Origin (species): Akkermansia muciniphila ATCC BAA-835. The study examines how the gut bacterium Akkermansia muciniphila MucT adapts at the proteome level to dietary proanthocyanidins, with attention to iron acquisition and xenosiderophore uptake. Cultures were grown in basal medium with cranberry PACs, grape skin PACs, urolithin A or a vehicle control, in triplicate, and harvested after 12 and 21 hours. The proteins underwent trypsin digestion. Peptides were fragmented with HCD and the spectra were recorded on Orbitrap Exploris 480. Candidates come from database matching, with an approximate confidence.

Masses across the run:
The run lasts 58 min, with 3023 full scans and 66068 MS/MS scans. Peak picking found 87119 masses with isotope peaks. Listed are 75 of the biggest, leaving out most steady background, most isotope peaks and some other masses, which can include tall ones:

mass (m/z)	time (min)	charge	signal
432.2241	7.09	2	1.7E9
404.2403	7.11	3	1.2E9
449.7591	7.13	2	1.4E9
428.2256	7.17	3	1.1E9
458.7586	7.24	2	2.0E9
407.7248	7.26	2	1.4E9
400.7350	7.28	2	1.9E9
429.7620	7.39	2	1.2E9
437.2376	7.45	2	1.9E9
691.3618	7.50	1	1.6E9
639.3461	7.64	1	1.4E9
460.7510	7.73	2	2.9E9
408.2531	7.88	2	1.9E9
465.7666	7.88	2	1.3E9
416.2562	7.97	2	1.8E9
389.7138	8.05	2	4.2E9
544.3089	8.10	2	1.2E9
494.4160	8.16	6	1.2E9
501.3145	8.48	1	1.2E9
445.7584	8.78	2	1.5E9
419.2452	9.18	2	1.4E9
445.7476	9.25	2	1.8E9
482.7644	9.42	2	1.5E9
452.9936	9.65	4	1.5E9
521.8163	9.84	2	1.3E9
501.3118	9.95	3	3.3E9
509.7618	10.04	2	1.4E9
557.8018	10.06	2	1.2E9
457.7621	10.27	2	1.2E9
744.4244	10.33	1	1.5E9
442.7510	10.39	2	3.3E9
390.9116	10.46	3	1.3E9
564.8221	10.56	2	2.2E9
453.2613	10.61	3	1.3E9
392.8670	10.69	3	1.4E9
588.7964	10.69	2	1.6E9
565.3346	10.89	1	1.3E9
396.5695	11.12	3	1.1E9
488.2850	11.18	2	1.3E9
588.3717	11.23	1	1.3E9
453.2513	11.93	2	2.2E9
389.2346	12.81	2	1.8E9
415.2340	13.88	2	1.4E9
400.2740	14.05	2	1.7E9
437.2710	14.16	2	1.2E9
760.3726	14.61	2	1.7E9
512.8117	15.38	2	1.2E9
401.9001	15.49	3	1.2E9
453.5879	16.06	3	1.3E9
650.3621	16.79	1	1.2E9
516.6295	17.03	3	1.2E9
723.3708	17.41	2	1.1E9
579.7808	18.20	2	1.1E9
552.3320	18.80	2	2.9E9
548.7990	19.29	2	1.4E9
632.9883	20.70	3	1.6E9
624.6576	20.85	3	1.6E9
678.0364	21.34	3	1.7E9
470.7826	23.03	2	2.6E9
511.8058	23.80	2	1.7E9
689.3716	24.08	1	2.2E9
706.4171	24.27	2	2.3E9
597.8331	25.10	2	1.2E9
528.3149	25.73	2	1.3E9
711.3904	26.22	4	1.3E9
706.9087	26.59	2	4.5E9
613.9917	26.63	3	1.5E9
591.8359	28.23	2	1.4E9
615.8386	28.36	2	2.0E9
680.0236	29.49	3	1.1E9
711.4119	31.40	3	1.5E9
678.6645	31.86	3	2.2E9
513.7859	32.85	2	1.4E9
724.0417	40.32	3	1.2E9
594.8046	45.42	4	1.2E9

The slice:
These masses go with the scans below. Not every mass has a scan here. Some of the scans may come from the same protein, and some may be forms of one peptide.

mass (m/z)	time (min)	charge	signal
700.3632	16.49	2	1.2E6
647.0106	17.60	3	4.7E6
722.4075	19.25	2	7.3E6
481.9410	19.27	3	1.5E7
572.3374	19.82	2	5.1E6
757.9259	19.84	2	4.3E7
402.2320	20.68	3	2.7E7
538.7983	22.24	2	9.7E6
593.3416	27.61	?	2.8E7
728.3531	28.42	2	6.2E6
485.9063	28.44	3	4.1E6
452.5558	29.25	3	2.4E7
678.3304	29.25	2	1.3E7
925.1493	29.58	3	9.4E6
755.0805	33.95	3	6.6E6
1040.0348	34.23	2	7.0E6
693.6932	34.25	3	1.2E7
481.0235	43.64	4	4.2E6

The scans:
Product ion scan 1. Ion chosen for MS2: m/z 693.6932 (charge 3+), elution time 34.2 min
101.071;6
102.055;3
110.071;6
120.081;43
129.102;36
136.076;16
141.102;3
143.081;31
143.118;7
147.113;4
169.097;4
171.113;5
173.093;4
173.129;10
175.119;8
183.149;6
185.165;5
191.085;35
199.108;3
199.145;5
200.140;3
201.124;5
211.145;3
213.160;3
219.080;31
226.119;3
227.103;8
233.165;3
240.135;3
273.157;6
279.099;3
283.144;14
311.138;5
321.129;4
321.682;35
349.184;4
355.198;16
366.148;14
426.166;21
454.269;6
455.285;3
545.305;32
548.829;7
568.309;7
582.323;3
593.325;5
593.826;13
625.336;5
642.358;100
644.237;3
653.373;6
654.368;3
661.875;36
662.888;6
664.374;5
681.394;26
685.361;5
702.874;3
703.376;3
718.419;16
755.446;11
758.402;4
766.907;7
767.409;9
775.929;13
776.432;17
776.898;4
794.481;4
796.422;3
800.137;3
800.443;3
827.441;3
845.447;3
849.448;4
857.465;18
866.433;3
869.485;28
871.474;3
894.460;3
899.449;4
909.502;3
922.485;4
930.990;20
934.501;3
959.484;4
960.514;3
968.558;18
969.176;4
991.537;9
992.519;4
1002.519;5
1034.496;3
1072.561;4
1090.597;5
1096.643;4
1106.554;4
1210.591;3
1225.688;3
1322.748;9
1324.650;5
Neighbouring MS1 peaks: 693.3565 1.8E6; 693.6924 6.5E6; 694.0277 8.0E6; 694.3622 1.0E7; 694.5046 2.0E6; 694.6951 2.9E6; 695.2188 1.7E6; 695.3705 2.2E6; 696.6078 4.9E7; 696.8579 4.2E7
Matched peaks:
- imm E, 102.055
- imm F, 120.081
- imm Y, 136.076
- y1, 175.119
- internal LP-CO, 183.149
- a2, 191.085
- internal PE-CO, 199.108
- internal LP, 211.145
- b2, 219.080
- internal PE, 227.103
- y5^2, 273.157
- internal YD, 279.099
- internal FY-CO, 283.144
- internal FY, 311.138
- y6^2, 321.682
- y3, 349.184
- internal PEK, 355.198
- b3, 366.148
- internal FYD, 426.166
- internal PEKV, 454.269
- y5, 545.305
- y10^2, 548.829
- internal PEKVN, 568.309
- y6-NH3, 625.336
- y6, 642.358
- b5, 644.237
- y12^2, 661.875
- internal PEKVNL, 681.394
- y13^2, 718.419
- y7, 755.446
- y14^2, 775.929
- y14^2 iso1, 776.432
- y15^2, 857.465
- y8, 869.485
- y16-NH3^2, 922.485
- y16^2, 930.990
- y9, 968.558
- y10, 1096.643
- b10, 1210.591
- y11, 1225.688
- y12, 1322.748
Peptide candidates:
1. SMFYDLPEKVNLPPVSSR (0.99)
Protein: DUF302 domain-containing protein (Amuc_1196, B2URD6)

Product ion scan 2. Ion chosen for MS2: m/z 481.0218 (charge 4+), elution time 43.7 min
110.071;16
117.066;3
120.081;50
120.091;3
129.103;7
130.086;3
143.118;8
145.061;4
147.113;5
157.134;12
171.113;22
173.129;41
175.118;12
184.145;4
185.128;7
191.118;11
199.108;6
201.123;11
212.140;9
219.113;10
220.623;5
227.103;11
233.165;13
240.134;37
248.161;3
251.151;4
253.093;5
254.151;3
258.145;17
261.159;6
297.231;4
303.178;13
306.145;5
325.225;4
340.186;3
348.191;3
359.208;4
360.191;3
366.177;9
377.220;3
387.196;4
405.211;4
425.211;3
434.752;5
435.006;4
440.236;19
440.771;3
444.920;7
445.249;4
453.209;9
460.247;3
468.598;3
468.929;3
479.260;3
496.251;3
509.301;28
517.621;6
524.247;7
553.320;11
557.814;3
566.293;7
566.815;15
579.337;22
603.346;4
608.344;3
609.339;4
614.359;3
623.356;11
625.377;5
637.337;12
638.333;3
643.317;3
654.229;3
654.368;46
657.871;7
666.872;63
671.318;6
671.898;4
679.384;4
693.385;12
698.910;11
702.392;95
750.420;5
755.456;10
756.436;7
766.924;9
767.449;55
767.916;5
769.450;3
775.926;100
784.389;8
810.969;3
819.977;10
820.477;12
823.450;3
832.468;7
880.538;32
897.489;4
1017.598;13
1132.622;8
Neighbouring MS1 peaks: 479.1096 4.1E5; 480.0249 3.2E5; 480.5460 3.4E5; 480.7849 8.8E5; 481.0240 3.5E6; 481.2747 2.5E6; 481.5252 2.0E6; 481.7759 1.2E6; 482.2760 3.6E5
Matched peaks:
- imm H, 110.071
- internal GS-CO, 117.066
- imm F, 120.081
- a2, 143.118
- internal GS, 145.061
- b2, 171.113
- internal SL-CO, 173.129
- y1, 175.118
- internal FA-CO, 191.118
- internal SL, 201.123
- internal FA, 219.113
- y3^2, 220.623
- internal LF-CO, 233.165
- b3-H2O, 240.134
- internal HL, 251.151
- internal DH, 253.093
- b3, 258.145
- internal LF, 261.159
- y2, 303.178
- internal FAS, 306.145
- internal SLF, 348.191
- internal LDH, 366.177
- internal GSLF, 405.211
- y3, 440.236
- y7^2, 440.771
- y11^3, 444.920
- internal SLDH, 453.209
- y12^3, 468.598
- y12^3 iso1, 468.929
- internal LDHL, 479.260
- y8^2, 509.301
- y13^3, 517.621
- y4, 553.320
- y9-H2O^2, 557.814
- y9^2, 566.815
- y10^2, 623.356
- y5-NH3, 637.337
- y5, 654.368
- y11-H2O^2, 657.871
- y11^2, 666.872
- y12-H2O^2, 693.385
- y12^2, 702.392
- y6-NH3, 750.420
- y13-H2O^2, 766.924
- y6, 767.449
- y13^2, 775.926
- y14^2, 832.468
- y7, 880.538
- y8, 1017.598
- y9, 1132.622
Peptide candidates:
1. IGSLFASLDHLITLHQR (0.99)
Protein: Restriction modification system DNA specificity domain (Amuc_1914, B2UNL1)

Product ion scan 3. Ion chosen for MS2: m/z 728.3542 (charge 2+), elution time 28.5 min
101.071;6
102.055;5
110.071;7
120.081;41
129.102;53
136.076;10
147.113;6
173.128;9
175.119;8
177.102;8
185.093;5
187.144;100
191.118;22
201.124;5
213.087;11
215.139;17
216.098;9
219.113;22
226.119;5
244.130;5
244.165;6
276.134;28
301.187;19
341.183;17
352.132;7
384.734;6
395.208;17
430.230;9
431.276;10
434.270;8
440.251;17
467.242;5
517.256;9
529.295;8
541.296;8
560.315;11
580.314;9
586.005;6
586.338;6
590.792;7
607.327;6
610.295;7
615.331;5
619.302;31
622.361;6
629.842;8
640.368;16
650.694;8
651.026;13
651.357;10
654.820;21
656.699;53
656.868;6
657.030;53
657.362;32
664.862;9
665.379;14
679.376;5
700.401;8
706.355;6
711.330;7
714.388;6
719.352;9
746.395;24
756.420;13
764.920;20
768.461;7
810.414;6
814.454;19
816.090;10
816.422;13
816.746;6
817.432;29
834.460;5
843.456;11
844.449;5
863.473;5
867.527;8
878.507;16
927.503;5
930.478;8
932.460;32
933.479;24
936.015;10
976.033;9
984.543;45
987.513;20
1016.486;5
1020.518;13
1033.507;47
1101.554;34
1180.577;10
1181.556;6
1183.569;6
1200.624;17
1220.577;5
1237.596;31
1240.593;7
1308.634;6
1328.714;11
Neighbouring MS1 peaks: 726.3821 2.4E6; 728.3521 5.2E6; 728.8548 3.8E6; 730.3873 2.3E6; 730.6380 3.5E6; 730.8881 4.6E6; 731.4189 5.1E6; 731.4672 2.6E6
Matched peaks:
- imm Q, 101.071
- imm E, 102.055
- imm F, 120.081
- y1-H2O, 129.102
- y1, 147.113
- a2, 191.118
- b2, 219.113
- b3, 276.134
- y3, 431.276
- y8^2, 517.256
- y4, 560.315
- y9^2, 590.792
- y10-H2O^2, 610.295
- y10^2, 619.302
- y11^2, 654.820
- prec-H2O^2, 719.352
- y5, 746.395
- y6, 817.432
- y7, 932.460
- y8-NH3, 1016.486
- y8, 1033.507
- y9, 1180.577
- y10-NH3, 1220.577
- y10, 1237.596
- y11, 1308.634
Peptide candidates:
1. FAGFTDAWERQK (0.99)
Protein: Restriction modification system DNA specificity domain (Amuc_1914, B2UNL1)

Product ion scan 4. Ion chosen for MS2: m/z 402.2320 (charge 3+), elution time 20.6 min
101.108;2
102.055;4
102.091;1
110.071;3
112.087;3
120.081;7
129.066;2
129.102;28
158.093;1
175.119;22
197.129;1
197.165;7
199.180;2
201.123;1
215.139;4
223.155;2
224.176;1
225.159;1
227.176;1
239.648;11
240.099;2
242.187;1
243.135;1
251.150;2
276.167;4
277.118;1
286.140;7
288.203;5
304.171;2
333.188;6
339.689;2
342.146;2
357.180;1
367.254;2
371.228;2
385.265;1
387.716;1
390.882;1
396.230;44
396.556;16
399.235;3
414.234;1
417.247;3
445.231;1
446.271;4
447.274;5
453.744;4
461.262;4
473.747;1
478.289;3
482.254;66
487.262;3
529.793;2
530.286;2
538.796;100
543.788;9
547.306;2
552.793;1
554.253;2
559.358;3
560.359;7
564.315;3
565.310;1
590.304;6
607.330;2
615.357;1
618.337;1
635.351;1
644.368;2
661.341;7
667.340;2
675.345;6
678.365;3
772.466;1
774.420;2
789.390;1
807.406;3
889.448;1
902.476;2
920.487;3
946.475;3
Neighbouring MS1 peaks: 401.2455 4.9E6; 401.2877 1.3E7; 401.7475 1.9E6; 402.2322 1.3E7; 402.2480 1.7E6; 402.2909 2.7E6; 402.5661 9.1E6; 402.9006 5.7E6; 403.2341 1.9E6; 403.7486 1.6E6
Matched peaks:
- a1, 101.108
- imm E, 102.055
- imm R-NH3, 112.087
- imm F, 120.081
- y1-NH3, 158.093
- y1, 175.119
- b2-H2O, 224.176
- b2-NH3, 225.159
- y3^2, 239.648
- b2, 242.187
- internal EF, 277.118
- internal LGD, 286.140
- y4^2, 304.171
- y5^2, 339.689
- y6-NH3^2, 387.716
- y6^2, 396.230
- prec-NH3^3, 396.556
- b4, 414.234
- y7-NH3^2, 445.231
- y7^2, 453.744
- y3-NH3, 461.262
- y3, 478.289
- y8^2, 482.254
- y9-H2O^2, 529.793
- y9-NH3^2, 530.286
- y9^2, 538.796
- y4-NH3, 590.304
- y4, 607.330
- y5-NH3, 661.341
- y5, 678.365
- y6-NH3, 774.420
- y7-NH3, 889.448
- y8-NH3, 946.475
Peptide candidates:
1. KLGDLAEFRR (0.99)
Protein: Restriction modification system DNA specificity domain (Amuc_1914, B2UNL1)

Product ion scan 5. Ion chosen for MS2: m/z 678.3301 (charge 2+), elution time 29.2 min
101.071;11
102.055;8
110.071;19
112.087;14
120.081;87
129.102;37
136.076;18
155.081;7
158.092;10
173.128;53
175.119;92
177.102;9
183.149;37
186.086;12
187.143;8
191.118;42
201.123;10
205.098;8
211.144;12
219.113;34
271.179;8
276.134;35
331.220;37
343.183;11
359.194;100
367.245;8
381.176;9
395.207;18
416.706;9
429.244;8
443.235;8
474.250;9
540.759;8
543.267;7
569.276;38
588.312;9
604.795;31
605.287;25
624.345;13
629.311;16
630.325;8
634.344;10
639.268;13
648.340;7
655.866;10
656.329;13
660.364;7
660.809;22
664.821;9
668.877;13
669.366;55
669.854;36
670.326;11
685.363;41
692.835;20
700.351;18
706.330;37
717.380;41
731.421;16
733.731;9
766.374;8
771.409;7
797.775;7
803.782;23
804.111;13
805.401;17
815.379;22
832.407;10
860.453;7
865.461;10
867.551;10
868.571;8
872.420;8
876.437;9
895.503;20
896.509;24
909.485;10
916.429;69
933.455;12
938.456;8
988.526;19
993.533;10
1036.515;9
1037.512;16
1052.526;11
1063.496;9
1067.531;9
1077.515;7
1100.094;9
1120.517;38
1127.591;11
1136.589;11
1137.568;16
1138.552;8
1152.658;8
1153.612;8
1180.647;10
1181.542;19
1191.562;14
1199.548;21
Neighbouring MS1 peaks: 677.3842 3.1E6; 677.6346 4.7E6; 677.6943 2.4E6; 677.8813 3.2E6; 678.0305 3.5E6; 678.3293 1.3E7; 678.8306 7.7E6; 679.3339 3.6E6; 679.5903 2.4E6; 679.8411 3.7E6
Matched peaks:
- imm E, 102.055
- imm R-NH3, 112.087
- imm F, 120.081
- y1-NH3, 158.092
- y1, 175.119
- internal GF-CO, 177.102
- a2, 191.118
- internal GF, 205.098
- b2, 219.113
- b3, 276.134
- y2, 331.220
- y5^2, 359.194
- y6^2, 416.706
- y3-NH3, 443.235
- internal AWER, 543.267
- y9^2, 569.276
- y10^2, 604.795
- y4-NH3, 629.311
- y5-NH3, 700.351
- y5, 717.380
- y6-NH3, 815.379
- y6, 832.407
- y7-NH3, 916.429
- y7, 933.455
- y8-NH3, 1063.496
- y9-NH3, 1120.517
- b10, 1181.542
- y10-NH3, 1191.562
Peptide candidates:
1. FAGFTDAWERR (0.99)
Protein: Restriction modification system DNA specificity domain (Amuc_1914, B2UNL1)
Probably co-isolated: ANLTFTPPADGAAVTMQNGR (3+, m/z 678.00): b2 186.086, y5 605.287, b6 648.340, y6 706.330, y7 805.401, y8 876.437

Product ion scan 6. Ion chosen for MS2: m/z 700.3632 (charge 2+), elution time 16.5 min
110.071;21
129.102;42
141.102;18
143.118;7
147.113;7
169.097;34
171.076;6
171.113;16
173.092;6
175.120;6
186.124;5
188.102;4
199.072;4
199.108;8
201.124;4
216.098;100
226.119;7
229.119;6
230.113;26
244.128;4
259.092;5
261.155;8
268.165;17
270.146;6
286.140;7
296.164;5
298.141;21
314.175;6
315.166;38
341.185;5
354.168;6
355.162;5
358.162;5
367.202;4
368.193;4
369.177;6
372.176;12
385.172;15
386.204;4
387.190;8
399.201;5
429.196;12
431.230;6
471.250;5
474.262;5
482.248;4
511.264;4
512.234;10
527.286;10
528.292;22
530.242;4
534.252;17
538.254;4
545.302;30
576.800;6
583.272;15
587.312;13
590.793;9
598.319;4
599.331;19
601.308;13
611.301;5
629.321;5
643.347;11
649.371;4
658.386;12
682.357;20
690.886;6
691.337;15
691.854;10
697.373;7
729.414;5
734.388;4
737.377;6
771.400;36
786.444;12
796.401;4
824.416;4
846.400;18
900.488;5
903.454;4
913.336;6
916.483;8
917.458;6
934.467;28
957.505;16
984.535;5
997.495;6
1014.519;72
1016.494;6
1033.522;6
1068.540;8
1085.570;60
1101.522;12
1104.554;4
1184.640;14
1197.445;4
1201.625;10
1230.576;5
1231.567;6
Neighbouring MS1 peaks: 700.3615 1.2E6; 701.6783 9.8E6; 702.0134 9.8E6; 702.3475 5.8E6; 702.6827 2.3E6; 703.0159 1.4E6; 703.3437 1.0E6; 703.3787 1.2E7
Matched peaks:
- y1-H2O, 129.102
- y1, 147.113
- a2, 188.102
- b2-NH3, 199.072
- b2, 216.098
- y2-NH3, 244.128
- y2, 261.155
- b3-NH3, 298.141
- b3, 315.166
- b4-H2O, 368.193
- b4-NH3, 369.177
- b4, 386.204
- internal GNLN, 399.201
- y4-NH3, 471.250
- y5, 545.302
- y6, 658.386
- prec-NH3^2, 691.854
- y7, 729.414
- y8, 786.444
- y9, 900.488
- y10, 957.505
- y11-NH3, 997.495
- y11, 1014.519
- y12-NH3, 1068.540
- y12, 1085.570
- y13, 1184.640
Peptide candidates:
1. TNVAGGNGAIGNLNK (0.90)
Protein: Restriction modification system DNA specificity domain (Amuc_1914, B2UNL1)

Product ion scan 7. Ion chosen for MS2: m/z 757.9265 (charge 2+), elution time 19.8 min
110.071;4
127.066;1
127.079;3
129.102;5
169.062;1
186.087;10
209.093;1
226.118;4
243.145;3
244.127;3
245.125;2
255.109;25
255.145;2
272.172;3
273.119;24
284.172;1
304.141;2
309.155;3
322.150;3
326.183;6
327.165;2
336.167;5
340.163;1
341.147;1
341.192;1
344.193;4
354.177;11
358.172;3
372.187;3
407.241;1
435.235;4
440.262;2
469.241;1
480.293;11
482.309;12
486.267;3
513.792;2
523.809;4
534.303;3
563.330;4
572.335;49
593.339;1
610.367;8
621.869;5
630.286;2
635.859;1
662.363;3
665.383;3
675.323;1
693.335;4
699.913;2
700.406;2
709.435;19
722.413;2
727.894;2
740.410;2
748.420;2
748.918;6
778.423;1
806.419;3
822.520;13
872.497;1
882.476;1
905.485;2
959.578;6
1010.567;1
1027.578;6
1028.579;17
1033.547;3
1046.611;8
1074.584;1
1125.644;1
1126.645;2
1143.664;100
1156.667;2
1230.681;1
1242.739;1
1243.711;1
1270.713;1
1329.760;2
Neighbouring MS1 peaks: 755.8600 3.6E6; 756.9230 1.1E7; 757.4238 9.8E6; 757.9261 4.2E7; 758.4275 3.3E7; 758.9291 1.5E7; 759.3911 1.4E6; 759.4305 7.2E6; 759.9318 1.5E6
Matched peaks:
- imm H, 110.071
- b2-NH3, 169.062
- b2, 186.087
- internal QP, 226.118
- a3, 245.125
- b3-H2O, 255.109
- y2-NH3, 255.145
- y2, 272.172
- b3, 273.119
- internal PSH-H2O, 304.141
- internal PSH, 322.150
- a4, 344.193
- b4-H2O, 354.177
- b4, 372.187
- internal PSHI, 435.235
- b5, 469.241
- y8^2, 480.293
- y4, 482.309
- y9^2, 523.809
- internal PSHIV, 534.303
- y10-H2O^2, 563.330
- y10^2, 572.335
- y5-NH3, 593.339
- y5, 610.367
- y11^2, 621.869
- b13-NH3^2, 662.363
- y12^2, 665.383
- b7-H2O, 675.323
- b7, 693.335
- y6, 709.435
- y13^2, 722.413
- prec-H2O^2, 748.918
- a8, 778.423
- b8, 806.419
- y7, 822.520
- b9, 905.485
- y8, 959.578
- b10, 1033.547
- y9, 1046.611
- y10-H2O, 1125.644
- y10-NH3, 1126.645
- y10, 1143.664
- y11, 1242.739
- y12, 1329.760
Peptide candidates:
1. ANSVPSHIVQPLPR (0.99)
Protein: Organic solvent tolerance-like N-terminal domain-containing protein (Amuc_0678, B2UPY0)

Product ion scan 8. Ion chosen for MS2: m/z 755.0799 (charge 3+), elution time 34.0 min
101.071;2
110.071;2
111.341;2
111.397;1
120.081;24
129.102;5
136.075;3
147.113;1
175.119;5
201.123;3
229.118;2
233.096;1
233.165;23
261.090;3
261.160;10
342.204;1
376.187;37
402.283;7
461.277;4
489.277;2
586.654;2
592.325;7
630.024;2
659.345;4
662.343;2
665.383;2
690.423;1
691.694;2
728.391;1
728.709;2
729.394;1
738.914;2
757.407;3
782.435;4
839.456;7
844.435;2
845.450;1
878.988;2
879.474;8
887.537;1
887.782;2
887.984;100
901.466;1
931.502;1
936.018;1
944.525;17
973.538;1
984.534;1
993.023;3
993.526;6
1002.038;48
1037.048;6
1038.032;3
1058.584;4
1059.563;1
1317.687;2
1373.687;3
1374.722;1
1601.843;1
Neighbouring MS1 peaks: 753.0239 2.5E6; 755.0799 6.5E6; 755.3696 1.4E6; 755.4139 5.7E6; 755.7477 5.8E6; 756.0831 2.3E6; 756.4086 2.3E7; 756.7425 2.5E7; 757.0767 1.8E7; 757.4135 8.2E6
Matched peaks:
- imm F, 120.081
- y1, 175.119
- internal SL, 201.123
- internal LD, 229.118
- a2, 233.165
- b2, 261.160
- internal LDL, 342.204
- b3, 376.187
- y3, 402.283
- y17^3, 630.024
- y12^2, 665.383
- y13^2, 738.914
- y14^2, 782.435
- y15^2, 839.456
- y16-NH3^2, 879.474
- y16^2, 887.984
- y17-NH3^2, 936.018
- y17^2, 944.525
- y9, 973.538
- y18-NH3^2, 993.526
- y18^2, 1002.038
- y19^2, 1058.584
Peptide candidates:
1. FLDLPNSFSLRNGATLDKVR (0.99)
Protein: Homoserine O-acetyltransferase (metXA, B2ULH3)

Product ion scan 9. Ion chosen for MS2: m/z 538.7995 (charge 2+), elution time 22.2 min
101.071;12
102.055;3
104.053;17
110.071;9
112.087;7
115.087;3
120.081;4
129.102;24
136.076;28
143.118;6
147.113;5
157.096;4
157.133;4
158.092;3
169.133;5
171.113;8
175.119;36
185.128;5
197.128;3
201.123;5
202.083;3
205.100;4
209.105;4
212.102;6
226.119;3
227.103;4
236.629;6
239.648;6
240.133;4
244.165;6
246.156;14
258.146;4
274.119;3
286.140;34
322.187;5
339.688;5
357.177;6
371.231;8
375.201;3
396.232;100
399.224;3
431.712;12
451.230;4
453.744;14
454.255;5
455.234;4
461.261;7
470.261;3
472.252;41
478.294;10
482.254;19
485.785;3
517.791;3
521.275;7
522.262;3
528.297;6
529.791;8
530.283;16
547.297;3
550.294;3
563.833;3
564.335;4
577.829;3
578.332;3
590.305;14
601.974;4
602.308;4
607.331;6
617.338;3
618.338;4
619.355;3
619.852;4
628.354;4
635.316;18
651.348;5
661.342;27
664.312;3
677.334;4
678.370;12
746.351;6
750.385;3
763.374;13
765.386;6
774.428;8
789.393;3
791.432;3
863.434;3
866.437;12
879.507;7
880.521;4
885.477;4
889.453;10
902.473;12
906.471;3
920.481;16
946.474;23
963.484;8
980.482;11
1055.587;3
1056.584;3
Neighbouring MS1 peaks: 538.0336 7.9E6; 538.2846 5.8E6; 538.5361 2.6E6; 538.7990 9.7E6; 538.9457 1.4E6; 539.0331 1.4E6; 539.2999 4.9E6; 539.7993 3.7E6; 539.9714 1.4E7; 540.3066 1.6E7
Compared with scan 4, this peptide measures about 128.09 Da lighter. The peaks in common include that scan's y1, y4, y5, y5^2, y6^2, y7^2 and y8^2. Moved by the same mass: that scan's b4 to 286.140 (b3 here).
Matched peaks:
- imm E, 102.055
- imm R-NH3, 112.087
- imm F, 120.081
- a2, 143.118
- internal LA-CO, 157.133
- y1-NH3, 158.092
- b2, 171.113
- y1, 175.119
- internal LA, 185.128
- a3, 258.146
- b3, 286.140
- y5^2, 339.688
- internal GDLA, 357.177
- a4, 371.231
- y6^2, 396.232
- b4, 399.224
- y7^2, 453.744
- y3-NH3, 461.261
- b5, 470.261
- y8^2, 482.254
- prec-H2O^2, 529.791
- prec-NH3^2, 530.283
- y4-NH3, 590.305
- y4, 607.331
- y5-NH3, 661.342
- y5, 678.370
- y6-NH3, 774.428
- y7-NH3, 889.453
- b8, 902.473
- y7, 906.471
- y8-NH3, 946.474
Peptide candidates:
1. LGDLAEFRR (0.99)
Protein: Restriction modification system DNA specificity domain (Amuc_1914, B2UNL1)
Probably co-isolated: NKKELAGSGIGVTMQYPEAR (4+, m/z 538.03): y2 246.156, y3 375.201, y4 472.252, y5 635.316, y6 763.374, b9 885.477, b11 1055.587

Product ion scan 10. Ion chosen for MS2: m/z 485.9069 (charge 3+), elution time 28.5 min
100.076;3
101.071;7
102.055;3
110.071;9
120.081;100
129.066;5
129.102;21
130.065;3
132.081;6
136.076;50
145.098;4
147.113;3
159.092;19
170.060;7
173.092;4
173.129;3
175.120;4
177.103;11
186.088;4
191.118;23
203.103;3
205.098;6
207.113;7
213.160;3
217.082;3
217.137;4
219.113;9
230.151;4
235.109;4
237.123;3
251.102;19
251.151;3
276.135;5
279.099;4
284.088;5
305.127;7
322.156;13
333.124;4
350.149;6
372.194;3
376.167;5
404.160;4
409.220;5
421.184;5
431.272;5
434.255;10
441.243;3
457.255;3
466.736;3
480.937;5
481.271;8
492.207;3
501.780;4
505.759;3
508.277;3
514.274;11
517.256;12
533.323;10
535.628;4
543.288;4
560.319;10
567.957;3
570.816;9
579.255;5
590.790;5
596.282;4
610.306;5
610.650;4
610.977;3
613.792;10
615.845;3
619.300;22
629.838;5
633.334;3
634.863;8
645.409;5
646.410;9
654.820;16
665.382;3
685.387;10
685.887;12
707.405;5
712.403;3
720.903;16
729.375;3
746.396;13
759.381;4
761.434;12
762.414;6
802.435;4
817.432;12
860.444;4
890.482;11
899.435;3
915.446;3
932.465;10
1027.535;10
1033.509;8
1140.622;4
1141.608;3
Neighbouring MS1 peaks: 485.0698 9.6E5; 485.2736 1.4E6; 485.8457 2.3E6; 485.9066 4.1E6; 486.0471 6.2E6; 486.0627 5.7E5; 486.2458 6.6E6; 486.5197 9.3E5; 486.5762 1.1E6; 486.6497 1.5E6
The same neutral mass as scan 3, at another charge and at about the same time. The peaks in common include that scan's y5, y6, y7, y8, y8^2, y9^2, y10^2 and y11^2.
Matched peaks:
- imm Q, 101.071
- imm E, 102.055
- imm F, 120.081
- y1-H2O, 129.102
- y1, 147.113
- imm W, 159.092
- a2, 191.118
- b2, 219.113
- b3, 276.135
- y6^2, 409.220
- y3, 431.272
- y7^2, 466.736
- y8^2, 517.256
- y4-NH3, 543.288
- y4, 560.319
- y9^2, 590.790
- y10^2, 619.300
- y11^2, 654.820
- y5-NH3, 729.375
- y5, 746.396
- y6, 817.432
- y7, 932.465
- y8, 1033.509
Peptide candidates:
1. FAGFTDAWERQK (0.99)
Protein: Restriction modification system DNA specificity domain (Amuc_1914, B2UNL1)
Probably co-isolated: WYATGQDYATKLHEDLVMRK (5+, m/z 485.85): b2 350.149, y3 434.255, y4 533.323, b5 579.255, y5 646.410, y6 761.434, y7 890.482, y8 1027.535, y9 1140.622

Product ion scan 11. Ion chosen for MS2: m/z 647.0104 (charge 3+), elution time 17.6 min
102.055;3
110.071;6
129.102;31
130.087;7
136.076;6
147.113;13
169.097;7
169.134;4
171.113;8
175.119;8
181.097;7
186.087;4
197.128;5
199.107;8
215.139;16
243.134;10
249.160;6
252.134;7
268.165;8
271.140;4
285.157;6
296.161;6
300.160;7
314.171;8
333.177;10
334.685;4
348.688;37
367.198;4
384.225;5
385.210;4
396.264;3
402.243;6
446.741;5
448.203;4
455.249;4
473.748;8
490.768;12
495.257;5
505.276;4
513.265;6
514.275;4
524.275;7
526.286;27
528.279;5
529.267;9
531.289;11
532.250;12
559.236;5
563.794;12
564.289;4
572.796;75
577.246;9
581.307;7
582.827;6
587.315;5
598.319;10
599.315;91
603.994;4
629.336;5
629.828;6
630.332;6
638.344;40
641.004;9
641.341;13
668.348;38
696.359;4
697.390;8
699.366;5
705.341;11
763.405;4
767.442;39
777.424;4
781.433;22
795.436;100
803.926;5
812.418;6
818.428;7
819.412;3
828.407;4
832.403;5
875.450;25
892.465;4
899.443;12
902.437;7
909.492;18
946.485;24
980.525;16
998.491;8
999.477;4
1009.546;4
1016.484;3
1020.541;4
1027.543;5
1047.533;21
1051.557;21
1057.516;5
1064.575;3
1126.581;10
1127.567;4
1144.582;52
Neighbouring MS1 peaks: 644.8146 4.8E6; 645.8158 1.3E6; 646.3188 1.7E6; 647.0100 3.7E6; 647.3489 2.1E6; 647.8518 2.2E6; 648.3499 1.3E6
Matched peaks:
- a1, 102.055
- y1-H2O, 129.102
- y1-NH3, 130.087
- y1, 147.113
- internal AP, 169.097
- internal PV-CO, 169.134
- internal GL, 171.113
- internal PT-H2O, 181.097
- internal PV, 197.128
- internal PT, 199.107
- internal EL-CO, 215.139
- internal EL, 243.134
- internal APV, 268.165
- internal ELA-H2O, 296.161
- b5^2, 300.160
- internal ELA, 314.171
- y3, 333.177
- b6^2, 348.688
- y4, 448.203
- y9^2, 473.748
- y10^2, 524.275
- b4, 528.279
- y5-H2O, 559.236
- y11-H2O^2, 563.794
- y11^2, 572.796
- y5, 577.246
- b5-H2O, 581.307
- b5, 599.315
- y17^3, 603.994
- prec-H2O^3, 641.004
- prec-H2O^3 iso1, 641.341
- y6, 705.341
- a7, 767.442
- b7-H2O, 777.424
- b7, 795.436
- b15^2, 803.926
- y7, 818.428
- y8, 875.450
- y9, 946.485
- y10, 1047.533
- b10, 1064.575
- y11-H2O, 1126.581
- y11-NH3, 1127.567
- y11, 1144.582
Peptide candidates:
1. ERELAPVPTAGLKEDGEK (0.99)
Protein: Organic solvent tolerance-like N-terminal domain-containing protein (Amuc_0678, B2UPY0)

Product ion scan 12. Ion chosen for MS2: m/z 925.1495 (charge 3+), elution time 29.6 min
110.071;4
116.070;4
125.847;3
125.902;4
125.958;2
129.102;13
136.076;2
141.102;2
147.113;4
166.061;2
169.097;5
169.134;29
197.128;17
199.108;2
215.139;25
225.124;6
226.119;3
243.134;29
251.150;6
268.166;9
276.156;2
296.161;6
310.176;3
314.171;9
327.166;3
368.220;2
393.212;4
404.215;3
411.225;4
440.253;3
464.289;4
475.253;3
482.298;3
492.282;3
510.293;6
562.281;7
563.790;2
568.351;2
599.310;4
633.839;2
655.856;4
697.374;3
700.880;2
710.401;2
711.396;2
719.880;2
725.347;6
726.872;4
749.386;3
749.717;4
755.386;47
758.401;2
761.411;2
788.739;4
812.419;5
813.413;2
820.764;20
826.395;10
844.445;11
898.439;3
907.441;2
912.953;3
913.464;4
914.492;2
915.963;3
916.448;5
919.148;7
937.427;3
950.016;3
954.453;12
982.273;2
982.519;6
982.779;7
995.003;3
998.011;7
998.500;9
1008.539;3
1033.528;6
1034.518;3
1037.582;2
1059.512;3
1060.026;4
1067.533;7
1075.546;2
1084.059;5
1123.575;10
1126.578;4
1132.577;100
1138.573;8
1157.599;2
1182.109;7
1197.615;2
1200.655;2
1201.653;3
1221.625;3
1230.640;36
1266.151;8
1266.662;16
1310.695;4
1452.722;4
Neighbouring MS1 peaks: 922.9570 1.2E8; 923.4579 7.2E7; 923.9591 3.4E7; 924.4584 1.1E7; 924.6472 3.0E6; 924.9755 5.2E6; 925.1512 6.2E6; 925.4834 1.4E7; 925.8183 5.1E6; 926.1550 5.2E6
Matched peaks:
- y1-H2O, 129.102
- imm Y, 136.076
- internal AP-CO, 141.102
- y1, 147.113
- internal AP, 169.097
- internal PV-CO, 169.134
- internal PV, 197.128
- internal PT, 199.108
- a2, 215.139
- b2-H2O, 225.124
- b2, 243.134
- internal APV, 268.166
- y2, 276.156
- b3-H2O, 296.161
- b3, 314.171
- internal PTAG, 327.166
- b4-H2O, 393.212
- y3, 404.215
- b4, 411.225
- internal PTAGL, 440.253
- y4, 475.253
- a5, 482.298
- b5-H2O, 492.282
- b5, 510.293
- y5, 562.281
- y11^2, 633.839
- y6, 725.347
- y13^2, 726.872
- b8-H2O, 761.411
- y23^3, 820.764
- y7, 826.395
- y16^2, 912.953
- prec-H2O^3, 919.148
- y8-NH3, 937.427
- y8, 954.453
- y18^2, 998.011
- y19^2, 1033.528
- y9, 1067.533
- y20-NH3^2, 1075.546
- y20^2, 1084.059
- y21-H2O^2, 1123.575
- y21^2, 1132.577
- y10, 1138.573
- y22^2, 1182.109
- y23-H2O^2, 1221.625
- y23^2, 1230.640
- y24^2, 1266.151
- y11, 1266.662
- y13, 1452.722
Peptide candidates:
1. ELAPVPTAGLKEDGEKAIQTYSAQEK (0.99)
Protein: Organic solvent tolerance-like N-terminal domain-containing protein (Amuc_0678, B2UPY0)

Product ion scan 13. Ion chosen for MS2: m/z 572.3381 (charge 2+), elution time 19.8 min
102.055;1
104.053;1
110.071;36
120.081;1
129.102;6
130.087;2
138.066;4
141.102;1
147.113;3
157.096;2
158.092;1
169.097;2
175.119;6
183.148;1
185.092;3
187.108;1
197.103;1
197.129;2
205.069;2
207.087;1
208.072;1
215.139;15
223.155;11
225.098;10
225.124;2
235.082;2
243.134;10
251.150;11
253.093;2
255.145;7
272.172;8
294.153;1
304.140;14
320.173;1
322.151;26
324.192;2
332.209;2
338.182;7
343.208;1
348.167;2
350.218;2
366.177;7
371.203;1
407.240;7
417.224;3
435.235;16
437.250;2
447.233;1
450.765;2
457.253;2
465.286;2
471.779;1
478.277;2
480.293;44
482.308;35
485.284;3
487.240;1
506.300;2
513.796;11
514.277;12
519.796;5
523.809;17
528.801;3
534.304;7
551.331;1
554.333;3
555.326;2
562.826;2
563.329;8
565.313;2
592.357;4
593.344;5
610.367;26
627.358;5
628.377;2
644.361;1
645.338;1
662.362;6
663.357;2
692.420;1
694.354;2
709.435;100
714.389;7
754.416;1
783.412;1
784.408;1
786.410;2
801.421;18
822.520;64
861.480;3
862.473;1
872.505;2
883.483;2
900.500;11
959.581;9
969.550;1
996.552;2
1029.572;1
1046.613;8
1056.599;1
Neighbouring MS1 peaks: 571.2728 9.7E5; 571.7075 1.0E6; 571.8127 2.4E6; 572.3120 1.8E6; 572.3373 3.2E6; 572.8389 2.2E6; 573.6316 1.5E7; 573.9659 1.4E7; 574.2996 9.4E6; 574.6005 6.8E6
Relative to scan 7, the neutral mass is about 371.18 Da lighter. The two peak together, so the shorter may have broken off the longer in the ion source. Shared peaks include that scan's y4, y5, y6, y7, y8, y8^2, y9 and y9^2. Moved by the same mass: scan 7's b7 to 322.151 (b3 here), b8 to 435.235 (b4 here), b9 to 534.304 (b5 here), b10 to 662.362 (b6 here).
Matched peaks:
- imm H, 110.071
- a2, 157.096
- y1-NH3, 158.092
- y1, 175.119
- b2, 185.092
- internal SH-CO, 197.103
- internal SH-H2O, 207.087
- internal HI-CO, 223.155
- internal SH, 225.098
- internal HI, 251.150
- y2-NH3, 255.145
- y2, 272.172
- a3, 294.153
- b3-H2O, 304.140
- internal SHI-H2O, 320.173
- b3, 322.151
- internal SHI, 338.182
- internal HIV, 350.218
- b7-H2O^2, 371.203
- a4, 407.240
- b4-H2O, 417.224
- b4, 435.235
- internal SHIV, 437.250
- y4-NH3, 465.286
- y8-NH3^2, 471.779
- internal HIVQ, 478.277
- y8^2, 480.293
- y4, 482.308
- b9^2, 485.284
- y9^2, 523.809
- b5, 534.304
- prec-H2O^2, 563.329
- y5-NH3, 593.344
- y5, 610.367
- b6-NH3, 645.338
- b6, 662.362
- y6, 709.435
- y7, 822.520
- b8, 872.505
- y8, 959.581
- b9, 969.550
- y9, 1046.613
Peptide candidates:
1. PSHIVQPLPR (0.99)
Protein: Organic solvent tolerance-like N-terminal domain-containing protein (Amuc_0678, B2UPY0)

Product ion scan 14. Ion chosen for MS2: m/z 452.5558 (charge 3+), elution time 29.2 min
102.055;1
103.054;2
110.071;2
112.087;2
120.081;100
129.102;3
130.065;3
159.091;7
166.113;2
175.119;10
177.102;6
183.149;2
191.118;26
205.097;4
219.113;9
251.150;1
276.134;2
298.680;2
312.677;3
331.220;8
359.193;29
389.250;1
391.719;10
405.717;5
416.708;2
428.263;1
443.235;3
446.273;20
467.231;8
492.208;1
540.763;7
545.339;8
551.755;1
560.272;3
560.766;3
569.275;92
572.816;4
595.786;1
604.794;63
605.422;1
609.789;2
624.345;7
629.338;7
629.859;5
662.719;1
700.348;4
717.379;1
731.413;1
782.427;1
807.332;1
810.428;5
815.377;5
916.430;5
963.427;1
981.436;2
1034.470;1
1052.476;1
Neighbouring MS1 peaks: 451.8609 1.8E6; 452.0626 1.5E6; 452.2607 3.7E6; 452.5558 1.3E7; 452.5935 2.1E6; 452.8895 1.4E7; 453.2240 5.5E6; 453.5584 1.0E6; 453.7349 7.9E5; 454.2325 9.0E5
The same neutral mass as scan 5, in a different charge state and at about the same time. The peaks in common include that scan's b3, y1, y2, y5, y5^2, y6^2, y9^2 and y10^2.
Matched peaks:
- imm E, 102.055
- imm R-NH3, 112.087
- imm F, 120.081
- imm W, 159.091
- y2^2, 166.113
- y1, 175.119
- internal GF-CO, 177.102
- a2, 191.118
- internal GF, 205.097
- b2, 219.113
- b3, 276.134
- y2, 331.220
- y5^2, 359.193
- y6^2, 416.708
- y3-NH3, 443.235
- y7^2, 467.231
- y8^2, 540.763
- y9-H2O^2, 560.272
- y9-NH3^2, 560.766
- y9^2, 569.275
- y10-H2O^2, 595.786
- y10^2, 604.794
- y5-NH3, 700.348
- y5, 717.379
- y6-NH3, 815.377
- y7-NH3, 916.430
Peptide candidates:
1. FAGFTDAWERR (0.99)
Protein: Restriction modification system DNA specificity domain (Amuc_1914, B2UNL1)

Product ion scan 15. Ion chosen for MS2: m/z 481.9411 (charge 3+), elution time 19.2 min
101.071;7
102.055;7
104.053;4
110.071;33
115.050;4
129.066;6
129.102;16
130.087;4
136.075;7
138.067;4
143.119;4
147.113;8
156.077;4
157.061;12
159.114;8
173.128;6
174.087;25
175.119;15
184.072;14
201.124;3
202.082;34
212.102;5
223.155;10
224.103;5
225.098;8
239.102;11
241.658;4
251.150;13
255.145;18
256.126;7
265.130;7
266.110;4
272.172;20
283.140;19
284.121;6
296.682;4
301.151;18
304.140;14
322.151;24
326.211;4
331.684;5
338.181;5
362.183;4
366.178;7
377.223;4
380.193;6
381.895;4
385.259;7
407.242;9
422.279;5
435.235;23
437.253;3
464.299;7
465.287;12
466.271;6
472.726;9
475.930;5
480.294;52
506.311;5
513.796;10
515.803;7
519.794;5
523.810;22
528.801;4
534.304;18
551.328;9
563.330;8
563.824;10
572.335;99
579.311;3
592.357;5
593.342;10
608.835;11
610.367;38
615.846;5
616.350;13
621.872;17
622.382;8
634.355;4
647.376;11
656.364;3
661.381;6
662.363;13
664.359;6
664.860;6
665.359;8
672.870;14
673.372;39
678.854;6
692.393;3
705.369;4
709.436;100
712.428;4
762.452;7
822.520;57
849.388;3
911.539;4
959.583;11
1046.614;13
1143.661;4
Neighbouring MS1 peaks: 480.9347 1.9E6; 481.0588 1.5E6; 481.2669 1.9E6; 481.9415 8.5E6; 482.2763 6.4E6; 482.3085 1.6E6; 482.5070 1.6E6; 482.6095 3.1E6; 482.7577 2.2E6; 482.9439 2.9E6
Compared with scan 7, the neutral mass is about 71.04 Da lighter. The peaks in common include that scan's y7, y8, y8^2, y9, y9^2, y10, y10^2 and y11^2. Shifted by that mass: that scan's b3 to 202.082 (b2 here), b4 to 301.151 (b3 here).
Matched peaks:
- imm Q, 101.071
- imm H, 110.071
- a2, 174.087
- y1, 175.119
- b2-H2O, 184.072
- b2, 202.082
- internal HI-CO, 223.155
- internal SH, 225.098
- y4^2, 241.658
- internal HI, 251.150
- y2-NH3, 255.145
- y2, 272.172
- b3-H2O, 283.140
- b3-NH3, 284.121
- b3, 301.151
- internal PSH-H2O, 304.140
- internal PSH, 322.151
- internal SHI, 338.181
- b4-H2O, 380.193
- y10^3, 381.895
- y3, 385.259
- internal PSHI, 435.235
- internal SHIV, 437.253
- y4-H2O, 464.299
- y4-NH3, 465.287
- y8^2, 480.294
- y9^2, 523.810
- internal PSHIV, 534.304
- y10-H2O^2, 563.330
- y10-NH3^2, 563.824
- y10^2, 572.335
- y5-NH3, 593.342
- y5, 610.367
- y11^2, 621.872
- internal PSHIVQ, 662.363
- y6, 709.436
- y7, 822.520
- y8, 959.583
- y9, 1046.614
- y10, 1143.661
Peptide candidates:
1. NSVPSHIVQPLPR (0.99)
Protein: Organic solvent tolerance-like N-terminal domain-containing protein (Amuc_0678, B2UPY0)

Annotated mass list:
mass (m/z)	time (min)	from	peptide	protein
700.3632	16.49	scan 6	TNVAGGNGAIGNLNK	Restriction modification system DNA specificity domain (B2UNL1)
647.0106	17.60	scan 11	ERELAPVPTAGLKEDGEK	Organic solvent tolerance-like N-terminal domain-containing protein (B2UPY0)
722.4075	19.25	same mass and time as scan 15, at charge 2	NSVPSHIVQPLPR	Organic solvent tolerance-like N-terminal domain-containing protein (B2UPY0)
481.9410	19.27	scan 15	NSVPSHIVQPLPR	Organic solvent tolerance-like N-terminal domain-containing protein (B2UPY0)
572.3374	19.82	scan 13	PSHIVQPLPR	Organic solvent tolerance-like N-terminal domain-containing protein (B2UPY0)
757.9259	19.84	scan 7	ANSVPSHIVQPLPR	Organic solvent tolerance-like N-terminal domain-containing protein (B2UPY0)
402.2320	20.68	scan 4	KLGDLAEFRR	Restriction modification system DNA specificity domain (B2UNL1)
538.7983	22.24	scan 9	LGDLAEFRR	Restriction modification system DNA specificity domain (B2UNL1)
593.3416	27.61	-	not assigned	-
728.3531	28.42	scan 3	FAGFTDAWERQK	Restriction modification system DNA specificity domain (B2UNL1)
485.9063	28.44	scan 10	FAGFTDAWERQK	Restriction modification system DNA specificity domain (B2UNL1)
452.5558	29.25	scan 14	FAGFTDAWERR	Restriction modification system DNA specificity domain (B2UNL1)
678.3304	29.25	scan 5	FAGFTDAWERR	Restriction modification system DNA specificity domain (B2UNL1)
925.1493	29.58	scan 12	ELAPVPTAGLKEDGEKAIQTYSAQEK	Organic solvent tolerance-like N-terminal domain-containing protein (B2UPY0)
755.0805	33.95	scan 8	FLDLPNSFSLRNGATLDKVR	metXA
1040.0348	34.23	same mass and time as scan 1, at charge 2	SMFYDLPEKVNLPPVSSR	DUF302 domain-containing protein (B2URD6)
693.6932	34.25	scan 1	SMFYDLPEKVNLPPVSSR	DUF302 domain-containing protein (B2URD6)
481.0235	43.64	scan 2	IGSLFASLDHLITLHQR	Restriction modification system DNA specificity domain (B2UNL1)

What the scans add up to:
- Scans 2, 3, 4, 5, 6, 9, 10 and 14: 6 peptides of Restriction modification system DNA specificity domain (Amuc_1914, B2UNL1). These scans cover residues 12-32, 141-155, 174-190 and 219-230 of its 386 residues.
- Scans 7, 11, 12, 13 and 15: 5 peptides of Organic solvent tolerance-like N-terminal domain-containing protein (Amuc_0678, B2UPY0). These scans cover residues 20-33 and 62-89 of its 319 residues.